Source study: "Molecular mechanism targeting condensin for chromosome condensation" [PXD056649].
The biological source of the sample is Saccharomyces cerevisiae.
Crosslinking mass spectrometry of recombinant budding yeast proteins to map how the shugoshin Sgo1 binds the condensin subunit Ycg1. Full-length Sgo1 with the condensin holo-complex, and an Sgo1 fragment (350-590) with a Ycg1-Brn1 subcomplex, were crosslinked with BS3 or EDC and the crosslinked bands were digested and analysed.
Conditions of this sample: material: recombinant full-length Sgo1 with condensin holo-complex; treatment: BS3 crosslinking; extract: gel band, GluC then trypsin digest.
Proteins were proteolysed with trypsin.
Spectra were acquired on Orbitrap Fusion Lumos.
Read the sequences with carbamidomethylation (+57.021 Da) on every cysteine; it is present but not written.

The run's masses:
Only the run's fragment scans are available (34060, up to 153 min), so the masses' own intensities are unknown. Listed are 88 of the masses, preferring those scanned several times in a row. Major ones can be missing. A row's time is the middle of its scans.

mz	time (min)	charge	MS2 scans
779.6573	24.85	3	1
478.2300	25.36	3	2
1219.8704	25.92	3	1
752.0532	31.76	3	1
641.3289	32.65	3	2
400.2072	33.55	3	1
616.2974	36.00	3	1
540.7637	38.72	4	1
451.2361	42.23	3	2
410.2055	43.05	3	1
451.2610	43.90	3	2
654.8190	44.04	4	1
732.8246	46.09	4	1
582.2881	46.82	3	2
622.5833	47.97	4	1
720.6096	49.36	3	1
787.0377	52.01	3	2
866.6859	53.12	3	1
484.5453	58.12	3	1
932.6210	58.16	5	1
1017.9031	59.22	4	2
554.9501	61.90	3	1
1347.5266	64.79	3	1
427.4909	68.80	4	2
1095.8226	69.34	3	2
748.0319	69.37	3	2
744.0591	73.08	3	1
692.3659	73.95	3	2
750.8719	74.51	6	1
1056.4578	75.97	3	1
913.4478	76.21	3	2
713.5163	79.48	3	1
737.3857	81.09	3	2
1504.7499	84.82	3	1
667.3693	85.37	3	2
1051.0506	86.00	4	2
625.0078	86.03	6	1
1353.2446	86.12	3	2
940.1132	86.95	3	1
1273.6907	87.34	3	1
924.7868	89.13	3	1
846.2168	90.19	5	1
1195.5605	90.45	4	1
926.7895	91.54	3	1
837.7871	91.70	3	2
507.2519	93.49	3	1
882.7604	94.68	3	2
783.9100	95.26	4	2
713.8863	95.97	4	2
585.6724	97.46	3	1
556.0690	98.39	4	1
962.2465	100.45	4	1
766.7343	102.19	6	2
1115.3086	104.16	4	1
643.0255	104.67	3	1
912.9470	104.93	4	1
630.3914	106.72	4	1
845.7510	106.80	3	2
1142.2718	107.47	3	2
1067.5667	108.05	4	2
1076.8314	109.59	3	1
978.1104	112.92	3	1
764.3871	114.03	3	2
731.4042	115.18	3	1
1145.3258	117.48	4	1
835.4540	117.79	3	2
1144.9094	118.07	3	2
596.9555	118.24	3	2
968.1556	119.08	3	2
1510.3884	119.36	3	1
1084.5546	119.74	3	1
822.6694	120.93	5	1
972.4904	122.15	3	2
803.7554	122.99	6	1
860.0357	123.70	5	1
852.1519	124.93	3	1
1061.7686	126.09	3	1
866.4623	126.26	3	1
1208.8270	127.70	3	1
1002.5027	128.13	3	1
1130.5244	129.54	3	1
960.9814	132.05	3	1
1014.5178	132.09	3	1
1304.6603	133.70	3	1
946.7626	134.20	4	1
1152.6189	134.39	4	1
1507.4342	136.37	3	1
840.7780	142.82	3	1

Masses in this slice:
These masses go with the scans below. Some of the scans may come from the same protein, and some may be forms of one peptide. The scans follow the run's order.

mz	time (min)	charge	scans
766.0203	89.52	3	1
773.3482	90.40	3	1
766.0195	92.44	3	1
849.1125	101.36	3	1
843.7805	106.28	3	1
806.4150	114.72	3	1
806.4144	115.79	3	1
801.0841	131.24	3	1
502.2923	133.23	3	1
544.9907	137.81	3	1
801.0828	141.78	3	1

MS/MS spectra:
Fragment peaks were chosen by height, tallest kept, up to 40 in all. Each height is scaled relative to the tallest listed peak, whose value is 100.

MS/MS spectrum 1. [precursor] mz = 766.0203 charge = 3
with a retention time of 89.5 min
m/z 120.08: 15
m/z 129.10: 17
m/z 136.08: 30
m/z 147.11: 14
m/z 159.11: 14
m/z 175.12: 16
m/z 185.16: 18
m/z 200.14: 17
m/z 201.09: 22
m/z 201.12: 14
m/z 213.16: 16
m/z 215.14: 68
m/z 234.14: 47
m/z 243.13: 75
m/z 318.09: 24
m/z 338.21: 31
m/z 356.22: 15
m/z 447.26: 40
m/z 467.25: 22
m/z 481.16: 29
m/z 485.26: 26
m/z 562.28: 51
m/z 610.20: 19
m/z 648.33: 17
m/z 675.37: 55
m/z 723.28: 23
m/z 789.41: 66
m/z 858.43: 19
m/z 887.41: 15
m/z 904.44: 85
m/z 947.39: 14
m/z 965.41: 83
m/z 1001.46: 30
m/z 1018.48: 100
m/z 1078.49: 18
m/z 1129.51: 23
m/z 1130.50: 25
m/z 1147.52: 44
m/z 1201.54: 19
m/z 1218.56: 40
Ion assignments: y1 +K = 147.11 | y2 +S = 234.14 | y4 +NV = 447.26 | y5 +D = 562.28 | y6 +L = 675.37 | y7 +N = 789.41 | y8 +D = 904.44 | y9 +N = 1018.48 | y10 +E = 1147.52 | y11 +A = 1218.56 | b2 +EL = 243.13 | b3 +L = 356.22 | b4 +E = 485.26 | b5 +Y = 648.33 | b8 +SDD = 965.41 | b9 +I = 1078.49 | y1-H2O = 129.10 | y8-NH3 = 887.41 | y9-NH3 = 1001.46 | y10-H2O = 1129.51 | y10-NH3 = 1130.50 | y11-NH3 = 1201.54 | b3-H2O = 338.21 | b4-H2O = 467.25 | a2 = 215.14 | internal AE = 201.09 | internal SDD = 318.09 | internal YSDD = 481.16 | immonium Y = 136.08
Peptide: ELLEYSDDIAENDNLDNVSK
Posterior probability: 99%
Source protein: Condensin complex subunit 3 (YCG1, Q06680)

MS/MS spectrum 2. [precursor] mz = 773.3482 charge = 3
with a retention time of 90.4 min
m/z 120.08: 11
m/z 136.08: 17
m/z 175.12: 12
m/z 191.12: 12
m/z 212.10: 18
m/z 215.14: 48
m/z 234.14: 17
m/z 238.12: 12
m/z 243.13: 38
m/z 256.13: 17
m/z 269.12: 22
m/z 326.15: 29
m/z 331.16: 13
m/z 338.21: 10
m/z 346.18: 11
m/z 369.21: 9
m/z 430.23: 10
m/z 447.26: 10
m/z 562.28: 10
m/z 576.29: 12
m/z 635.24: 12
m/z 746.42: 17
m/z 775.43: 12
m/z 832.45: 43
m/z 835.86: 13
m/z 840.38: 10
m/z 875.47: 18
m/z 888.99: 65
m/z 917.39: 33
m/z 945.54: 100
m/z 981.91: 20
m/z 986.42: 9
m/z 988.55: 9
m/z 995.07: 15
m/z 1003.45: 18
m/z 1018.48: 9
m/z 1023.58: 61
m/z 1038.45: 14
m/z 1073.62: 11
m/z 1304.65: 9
Ion assignments: y2 +SK = 234.14 | y4 +NV = 447.26 | y5 +D = 562.28 | y9 = 1018.48 | y15²⁺ = 835.86 | y16²⁺ +Y = 917.39 | y17²⁺ +E = 981.91 | y18²⁺ +L = 1038.45 | b2 +EL = 243.13 | y4-NH3 = 430.23 | b3-H2O = 338.21 | a2 = 215.14 | immonium Y = 136.08
Peptide: ELLEYSDDIAENDNLDNVSK plus a sodium ion in place of a proton (+21.982 Da), site not determined
Posterior probability: 40%
Source protein: Condensin complex subunit 3 (YCG1, Q06680), if the peptide is right

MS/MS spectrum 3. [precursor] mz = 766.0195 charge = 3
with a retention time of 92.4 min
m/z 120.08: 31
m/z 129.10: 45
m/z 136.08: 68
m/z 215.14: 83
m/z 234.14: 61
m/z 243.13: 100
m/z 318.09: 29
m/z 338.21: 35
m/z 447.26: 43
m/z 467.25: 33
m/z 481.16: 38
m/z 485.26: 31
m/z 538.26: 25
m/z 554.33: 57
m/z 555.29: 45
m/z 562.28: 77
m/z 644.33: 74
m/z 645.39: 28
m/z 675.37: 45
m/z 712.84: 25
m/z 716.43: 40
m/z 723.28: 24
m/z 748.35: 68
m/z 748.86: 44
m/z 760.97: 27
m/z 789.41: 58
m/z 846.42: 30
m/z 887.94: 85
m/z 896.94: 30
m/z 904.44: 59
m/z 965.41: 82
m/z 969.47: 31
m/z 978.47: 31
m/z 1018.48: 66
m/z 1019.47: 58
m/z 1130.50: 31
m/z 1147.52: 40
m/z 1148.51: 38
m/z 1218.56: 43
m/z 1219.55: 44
The same precursor as scan 1, but 3 min later. Recurring here: scan 1's y4, y5, y6, y7, y8, y9, y10 and y11.
Ion assignments: y2 +SK = 234.14 | y4 +NV = 447.26 | y5 +D = 562.28 | y6 +L = 675.37 | y7 +N = 789.41 | y8 +D = 904.44 | y9 +N = 1018.48 | y10 +E = 1147.52 | y11 +A = 1218.56 | b2 +EL = 243.13 | b4 +LE = 485.26 | b8 = 965.41 | y1-H2O = 129.10 | y10-NH3 = 1130.50 | b3-H2O = 338.21 | b4-H2O = 467.25 | a2 = 215.14 | internal SDD = 318.09 | internal YSDD = 481.16 | immonium Y = 136.08
Peptide: ELLEYSDDIAENDNLDNVSK
Posterior probability: 99%
Source protein: Condensin complex subunit 3 (YCG1, Q06680)

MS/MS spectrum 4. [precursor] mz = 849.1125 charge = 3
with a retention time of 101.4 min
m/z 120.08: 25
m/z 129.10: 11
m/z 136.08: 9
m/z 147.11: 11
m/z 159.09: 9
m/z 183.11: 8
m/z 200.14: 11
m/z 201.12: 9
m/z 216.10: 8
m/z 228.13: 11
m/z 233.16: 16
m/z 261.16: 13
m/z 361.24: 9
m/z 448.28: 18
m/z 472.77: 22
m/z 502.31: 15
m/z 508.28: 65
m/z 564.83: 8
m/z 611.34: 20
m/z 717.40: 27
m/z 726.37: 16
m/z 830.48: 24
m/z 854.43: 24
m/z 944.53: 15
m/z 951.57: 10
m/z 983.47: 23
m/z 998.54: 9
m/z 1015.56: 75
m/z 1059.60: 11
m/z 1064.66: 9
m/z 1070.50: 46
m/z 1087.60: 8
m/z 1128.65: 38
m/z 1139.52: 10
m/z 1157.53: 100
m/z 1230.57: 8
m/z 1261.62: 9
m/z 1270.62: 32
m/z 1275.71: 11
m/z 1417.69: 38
Ion assignments: y1 +K = 147.11 | y3 +TL = 361.24 | y4 +S = 448.28 | y5 +Y = 611.34 | y6 +D = 726.37 | y7 +Q = 854.43 | y8 +E = 983.47 | y9 +S = 1070.50 | y10 +S = 1157.53 | y11 +L = 1270.62 | y12 +F = 1417.69 | b4 = 502.31 | b6 +TN = 717.40 | b7 +I = 830.48 | b8 +N = 944.53 | b8²⁺ = 472.77 | b9 +A = 1015.56 | b9²⁺ = 508.28 | b10 +I = 1128.65 | b10²⁺ = 564.83 | b11 +F = 1275.71 | y1-H2O = 129.10 | y10-H2O = 1139.52 | b9-CH4SO = 951.57 | b9-NH3 = 998.54 | internal LS-H2O = 183.11 | internal NI-CO = 200.14 | internal LS = 201.12 | internal TN = 216.10 | internal NI = 228.13 | internal IF-CO = 233.16 | internal IF = 261.16 | immonium F = 120.08 | immonium Y = 136.08
Peptide: KM[Oxidation]IITNINAIFLSSEQDYSTLK
Posterior probability: 99%
Source protein: Condensin complex subunit 3 (YCG1, Q06680)

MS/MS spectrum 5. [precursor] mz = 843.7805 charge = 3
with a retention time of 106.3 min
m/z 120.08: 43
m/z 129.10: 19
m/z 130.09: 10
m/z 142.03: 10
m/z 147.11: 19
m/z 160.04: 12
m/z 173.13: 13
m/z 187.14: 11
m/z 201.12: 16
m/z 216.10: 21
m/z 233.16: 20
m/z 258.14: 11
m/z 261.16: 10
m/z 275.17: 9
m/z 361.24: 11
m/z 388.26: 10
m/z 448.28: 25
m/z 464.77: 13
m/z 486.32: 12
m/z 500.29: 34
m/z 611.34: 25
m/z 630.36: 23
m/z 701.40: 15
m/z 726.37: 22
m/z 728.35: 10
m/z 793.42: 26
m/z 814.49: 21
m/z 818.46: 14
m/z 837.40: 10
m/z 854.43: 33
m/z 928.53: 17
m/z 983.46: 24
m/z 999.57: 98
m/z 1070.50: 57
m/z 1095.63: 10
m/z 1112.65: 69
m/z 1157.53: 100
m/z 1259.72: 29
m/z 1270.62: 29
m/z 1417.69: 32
Compared with scan 4, the neutral mass is about 16.00 Da lighter. The peaks in common include that scan's y5, y6, y7, y8, y9, y10, y11 and y12. Shifted by that mass, divided by the ion's charge: scan 4's b4 to 486.32, b6 to 701.40, b7 to 814.49, b8 to 928.53, b8²⁺ to 464.77.
Ion assignments: y1 +K = 147.11 | y3 +TL = 361.24 | y4 +S = 448.28 | y5 +Y = 611.34 | y6 +D = 726.37 | y7 +Q = 854.43 | y8 +E = 983.46 | y9 +S = 1070.50 | y10 +S = 1157.53 | y11 +L = 1270.62 | y12 +F = 1417.69 | b4 = 486.32 | b6 +TN = 701.40 | b7 +I = 814.49 | b8 +N = 928.53 | b8²⁺ = 464.77 | b9 +A = 999.57 | b9²⁺ = 500.29 | b10 +I = 1112.65 | b11 +F = 1259.72 | b11²⁺ = 630.36 | y1-H2O = 129.10 | y1-NH3 = 130.09 | y7-NH3 = 837.40 | b10-NH3 = 1095.63 | internal LS-CO = 173.13 | internal LS = 201.12 | internal TN = 216.10 | internal IF-CO = 233.16 | internal IF = 261.16 | immonium F = 120.08
Peptide: KMIITNINAIFLSSEQDYSTLK
Posterior probability: 99%
Source protein: Condensin complex subunit 3 (YCG1, Q06680)

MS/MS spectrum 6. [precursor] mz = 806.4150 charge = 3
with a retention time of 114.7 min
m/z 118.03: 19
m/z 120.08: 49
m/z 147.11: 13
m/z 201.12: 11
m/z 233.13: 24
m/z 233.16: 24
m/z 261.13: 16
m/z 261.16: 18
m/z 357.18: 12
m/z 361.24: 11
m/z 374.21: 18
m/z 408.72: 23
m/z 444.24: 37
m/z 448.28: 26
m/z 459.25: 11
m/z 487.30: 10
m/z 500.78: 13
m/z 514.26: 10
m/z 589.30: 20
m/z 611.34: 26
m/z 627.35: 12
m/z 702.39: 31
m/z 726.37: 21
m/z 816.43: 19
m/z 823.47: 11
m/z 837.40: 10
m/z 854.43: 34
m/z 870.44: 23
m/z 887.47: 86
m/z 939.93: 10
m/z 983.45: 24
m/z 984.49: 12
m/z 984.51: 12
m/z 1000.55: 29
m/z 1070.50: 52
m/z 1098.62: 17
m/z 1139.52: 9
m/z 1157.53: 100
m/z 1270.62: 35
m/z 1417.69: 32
Compared with scan 4, this peptide measures about 128.09 Da lighter. The peaks in common include that scan's y4, y5, y6, y7, y9, y10, y11 and y12. Moved by the same mass: that scan's b4 to 374.21 (b3 here), b6 to 589.30 (b5 here), b7 to 702.39 (b6 here), b8 to 816.43 (b7 here), b9 to 887.47 (b8 here).
Ion assignments: y1 +K = 147.11 | y3 +TL = 361.24 | y4 +S = 448.28 | y5 +Y = 611.34 | y6 +D = 726.37 | y7 +Q = 854.43 | y9 +SE = 1070.50 | y10 +S = 1157.53 | y11 +L = 1270.62 | y12 +F = 1417.69 | b2 +M[Oxidation]I = 261.13 | b3 +I = 374.21 | b5 +TN = 589.30 | b6 +I = 702.39 | b7 +N = 816.43 | b8 +A = 887.47 | b9 +I = 1000.55 | y7-NH3 = 837.40 | y10-H2O = 1139.52 | b8-CH4SO = 823.47 | b8-NH3 = 870.44 | a2 = 233.13 | internal LS = 201.12 | internal IF-CO = 233.16 | internal IF = 261.16 | immonium F = 120.08
Peptide: M[Oxidation]IITNINAIFLSSEQDYSTLK
Posterior probability: 99%
Source protein: Condensin complex subunit 3 (YCG1, Q06680)

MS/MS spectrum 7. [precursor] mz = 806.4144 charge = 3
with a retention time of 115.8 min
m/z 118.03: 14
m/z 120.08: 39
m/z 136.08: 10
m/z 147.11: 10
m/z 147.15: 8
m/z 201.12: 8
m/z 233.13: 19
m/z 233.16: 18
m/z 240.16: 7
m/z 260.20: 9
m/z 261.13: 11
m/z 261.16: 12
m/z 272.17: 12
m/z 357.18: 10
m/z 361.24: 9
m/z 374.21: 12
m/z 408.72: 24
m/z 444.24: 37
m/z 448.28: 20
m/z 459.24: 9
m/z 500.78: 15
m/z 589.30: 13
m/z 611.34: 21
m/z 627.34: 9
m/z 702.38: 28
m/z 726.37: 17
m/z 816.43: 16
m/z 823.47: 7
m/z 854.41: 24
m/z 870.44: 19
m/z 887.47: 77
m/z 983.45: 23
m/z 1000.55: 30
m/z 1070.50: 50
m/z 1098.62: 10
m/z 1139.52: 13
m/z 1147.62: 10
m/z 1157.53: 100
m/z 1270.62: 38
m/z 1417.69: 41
The same precursor as scan 6. Shared peaks include that scan's y3, y4, y5, y6, y9, y10, y11 and y12.
Ion assignments: y1 +K = 147.11 | y2 +L = 260.20 | y3 +T = 361.24 | y4 +S = 448.28 | y5 +Y = 611.34 | y6 +D = 726.37 | y9 +SEQ = 1070.50 | y10 +S = 1157.53 | y11 +L = 1270.62 | y12 +F = 1417.69 | b2 +M[Oxidation]I = 261.13 | b3 +I = 374.21 | b5 +TN = 589.30 | b6 +I = 702.38 | b7 +N = 816.43 | b8 +A = 887.47 | b9 +I = 1000.55 | b10 +F = 1147.62 | y10-H2O = 1139.52 | b8-CH4SO = 823.47 | b8-NH3 = 870.44 | a2 = 233.13 | internal LS = 201.12 | internal IF-CO = 233.16 | internal IF = 261.16 | immonium F = 120.08 | immonium Y = 136.08
Peptide: M[Oxidation]IITNINAIFLSSEQDYSTLK
Posterior probability: 99%
Source protein: Condensin complex subunit 3 (YCG1, Q06680)

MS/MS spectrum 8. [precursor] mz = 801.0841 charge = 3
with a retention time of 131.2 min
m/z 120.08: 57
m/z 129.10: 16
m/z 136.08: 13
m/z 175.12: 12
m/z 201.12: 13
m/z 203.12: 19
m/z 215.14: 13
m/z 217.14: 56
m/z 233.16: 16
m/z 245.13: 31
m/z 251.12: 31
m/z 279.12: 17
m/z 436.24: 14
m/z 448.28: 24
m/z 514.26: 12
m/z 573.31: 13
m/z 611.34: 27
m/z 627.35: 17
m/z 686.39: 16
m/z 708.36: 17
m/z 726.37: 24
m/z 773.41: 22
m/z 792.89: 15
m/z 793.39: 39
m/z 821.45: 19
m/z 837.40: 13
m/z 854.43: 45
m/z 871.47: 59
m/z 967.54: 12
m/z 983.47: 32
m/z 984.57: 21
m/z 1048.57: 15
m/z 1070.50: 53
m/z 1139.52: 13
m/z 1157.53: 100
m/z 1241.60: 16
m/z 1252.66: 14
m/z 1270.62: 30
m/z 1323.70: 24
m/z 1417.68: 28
Against scan 7, the neutral mass is about 15.99 Da lighter. Shared peaks include that scan's y4, y5, y6, y9, y10, y11 and y12. Shifted by that mass: scan 7's b2 to 245.13, b5 to 573.31, b6 to 686.39, b8 to 871.47.
Ion assignments: y4 = 448.28 | y5 +Y = 611.34 | y6 +D = 726.37 | y7 +Q = 854.43 | y8 +E = 983.47 | y9 +S = 1070.50 | y10 +S = 1157.53 | y11 +L = 1270.62 | y12 +F = 1417.68 | b2 +MI = 245.13 | b5 +ITN = 573.31 | b6 +I = 686.39 | b8 +NA = 871.47 | y1-H2O = 129.10 | y6-H2O = 708.36 | y7-NH3 = 837.40 | y10-H2O = 1139.52 | y14-NH3²⁺ = 792.89 | a2 = 217.14 | internal LS = 201.12 | internal IT = 215.14 | immonium F = 120.08 | immonium Y = 136.08
Peptide: MIITNINAIFLSSEQDYSTLK
Posterior probability: 99%
Source protein: Condensin complex subunit 3 (YCG1, Q06680)

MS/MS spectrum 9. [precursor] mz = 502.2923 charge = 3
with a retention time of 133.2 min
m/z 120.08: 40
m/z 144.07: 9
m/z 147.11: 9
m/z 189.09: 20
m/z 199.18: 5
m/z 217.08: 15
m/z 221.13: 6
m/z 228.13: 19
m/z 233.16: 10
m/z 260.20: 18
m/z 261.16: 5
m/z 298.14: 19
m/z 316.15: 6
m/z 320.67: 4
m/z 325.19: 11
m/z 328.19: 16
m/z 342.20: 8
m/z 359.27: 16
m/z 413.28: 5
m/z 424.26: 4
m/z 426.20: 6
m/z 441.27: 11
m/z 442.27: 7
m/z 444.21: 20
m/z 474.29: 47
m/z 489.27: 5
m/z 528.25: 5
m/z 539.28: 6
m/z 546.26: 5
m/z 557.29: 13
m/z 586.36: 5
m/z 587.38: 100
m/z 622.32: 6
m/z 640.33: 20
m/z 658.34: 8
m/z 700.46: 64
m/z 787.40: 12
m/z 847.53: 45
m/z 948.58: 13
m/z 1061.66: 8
Ion assignments: y1 +K = 147.11 | y2 +L = 260.20 | y3 +V = 359.27 | y4 +D = 474.29 | y5 +I = 587.38 | y6 +L = 700.46 | y7 +F = 847.53 | y8 +T = 948.58 | y9 +L = 1061.66 | b2 +DT = 217.08 | b3 +V = 316.15 | b4 +Q = 444.21 | b5 +L = 557.29 | b6 +T = 658.34 | y10-H2O²⁺ = 586.36 | b3-H2O = 298.14 | b4-H2O = 426.20 | b5-H2O = 539.28 | b6-H2O = 640.33 | b7-H2O = 787.40 | a2 = 189.09 | internal VQ = 228.13 | internal FL-CO = 233.16 | internal FL = 261.16 | internal IDV = 328.19 | internal LID = 342.20 | internal LIDV = 441.27 | internal TVQL = 442.27 | internal FLID = 489.27 | immonium F = 120.08
Peptide: DTVQLTFLIDVLK
Posterior probability: 99%
Source protein: Condensin complex subunit 3 (YCG1, Q06680)

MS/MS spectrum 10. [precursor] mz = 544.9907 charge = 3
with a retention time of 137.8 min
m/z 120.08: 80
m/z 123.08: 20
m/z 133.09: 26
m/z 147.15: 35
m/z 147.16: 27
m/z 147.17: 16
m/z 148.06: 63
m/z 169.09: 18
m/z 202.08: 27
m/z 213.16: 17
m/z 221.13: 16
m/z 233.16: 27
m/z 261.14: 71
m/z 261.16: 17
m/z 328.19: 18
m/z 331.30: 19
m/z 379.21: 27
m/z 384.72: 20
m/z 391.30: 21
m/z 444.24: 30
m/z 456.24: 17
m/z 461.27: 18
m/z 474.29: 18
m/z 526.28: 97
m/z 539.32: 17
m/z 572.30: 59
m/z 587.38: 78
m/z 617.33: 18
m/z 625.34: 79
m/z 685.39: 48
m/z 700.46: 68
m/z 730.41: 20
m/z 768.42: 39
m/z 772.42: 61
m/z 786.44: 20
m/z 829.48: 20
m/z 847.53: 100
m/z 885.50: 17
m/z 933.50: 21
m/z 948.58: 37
Relative to scan 9, the neutral mass is about 128.10 Da heavier. Recurring here: scan 9's y4, y5, y6, y7 and y8. Shifted by that mass: that scan's b3 to 444.24 (b4 here), b4 to 572.30 (b5 here), b5 to 685.39 (b6 here), b6 to 786.44 (b7 here).
Ion assignments: y4 = 474.29 | y5 +I = 587.38 | y6 +L = 700.46 | y7 +F = 847.53 | y8 +T = 948.58 | b4 = 444.24 | b5 +Q = 572.30 | b6 +L = 685.39 | b7 +T = 786.44 | b8 +F = 933.50 | b7-H2O = 768.42 | b7-H2O²⁺ = 384.72 | internal VL = 213.16 | internal FL-CO = 233.16 | internal FL = 261.16 | internal IDV = 328.19 | immonium F = 120.08
Peptide: KDTVQLTFLIDVLK
Posterior probability: 99%
Source protein: Condensin complex subunit 3 (YCG1, Q06680)

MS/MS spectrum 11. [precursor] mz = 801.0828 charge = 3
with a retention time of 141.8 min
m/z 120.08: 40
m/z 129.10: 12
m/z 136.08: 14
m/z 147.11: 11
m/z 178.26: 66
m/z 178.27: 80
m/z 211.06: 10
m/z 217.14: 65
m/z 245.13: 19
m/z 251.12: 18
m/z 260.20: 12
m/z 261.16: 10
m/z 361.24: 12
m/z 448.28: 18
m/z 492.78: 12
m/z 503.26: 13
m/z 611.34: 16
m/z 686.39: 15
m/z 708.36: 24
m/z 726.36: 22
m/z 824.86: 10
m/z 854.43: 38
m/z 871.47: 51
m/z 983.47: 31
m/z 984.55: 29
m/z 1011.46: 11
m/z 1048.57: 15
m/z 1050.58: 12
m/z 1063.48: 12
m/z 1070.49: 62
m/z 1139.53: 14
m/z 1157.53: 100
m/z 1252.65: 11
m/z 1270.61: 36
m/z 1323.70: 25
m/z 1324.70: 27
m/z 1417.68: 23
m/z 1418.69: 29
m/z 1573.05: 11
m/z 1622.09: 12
The same precursor as scan 8, but 11 min later. Shared peaks include that scan's y5, y6, y7, y8, y9, y10, y11 and y12.
Ion assignments: y1 +K = 147.11 | y2 +L = 260.20 | y3 +T = 361.24 | y4 +S = 448.28 | y5 +Y = 611.34 | y6 +D = 726.36 | y7 +Q = 854.43 | y8 +E = 983.47 | y9 +S = 1070.49 | y10 +S = 1157.53 | y11 +L = 1270.61 | y12 +F = 1417.68 | b2 +MI = 245.13 | b6 = 686.39 | b8 +NA = 871.47 | b9 +I = 984.55 | y1-H2O = 129.10 | y6-H2O = 708.36 | y10-H2O = 1139.53 | a2 = 217.14 | internal IF = 261.16 | immonium F = 120.08 | immonium Y = 136.08 | y12 isotope = 1418.69
Peptide: MIITNINAIFLSSEQDYSTLK
Posterior probability: 99%
Source protein: Condensin complex subunit 3 (YCG1, Q06680)

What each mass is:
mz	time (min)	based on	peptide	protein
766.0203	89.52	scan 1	ELLEYSDDIAENDNLDNVSK	YCG1
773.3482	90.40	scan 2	ELLEYSDDIAENDNLDNVSK plus a sodium ion in place of a proton (+21.982 Da), site not determined (only a guess)	YCG1, if the peptide is right
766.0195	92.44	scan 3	ELLEYSDDIAENDNLDNVSK	YCG1
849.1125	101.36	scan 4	KM[Oxidation]IITNINAIFLSSEQDYSTLK	YCG1
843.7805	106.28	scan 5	KMIITNINAIFLSSEQDYSTLK	YCG1
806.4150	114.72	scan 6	M[Oxidation]IITNINAIFLSSEQDYSTLK	YCG1
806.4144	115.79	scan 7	M[Oxidation]IITNINAIFLSSEQDYSTLK	YCG1
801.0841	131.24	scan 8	MIITNINAIFLSSEQDYSTLK	YCG1
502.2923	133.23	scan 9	DTVQLTFLIDVLK	YCG1
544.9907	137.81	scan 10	KDTVQLTFLIDVLK	YCG1
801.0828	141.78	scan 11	MIITNINAIFLSSEQDYSTLK	YCG1

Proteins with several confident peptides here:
- Scans 1, 3, 4, 5, 6, 7, 8, 9, 10 and 11: 5 peptides of Condensin complex subunit 3 (YCG1, Q06680). These scans cover residues 824-837 and 849-890 of its 1035 residues. Scan 2 may belong here too.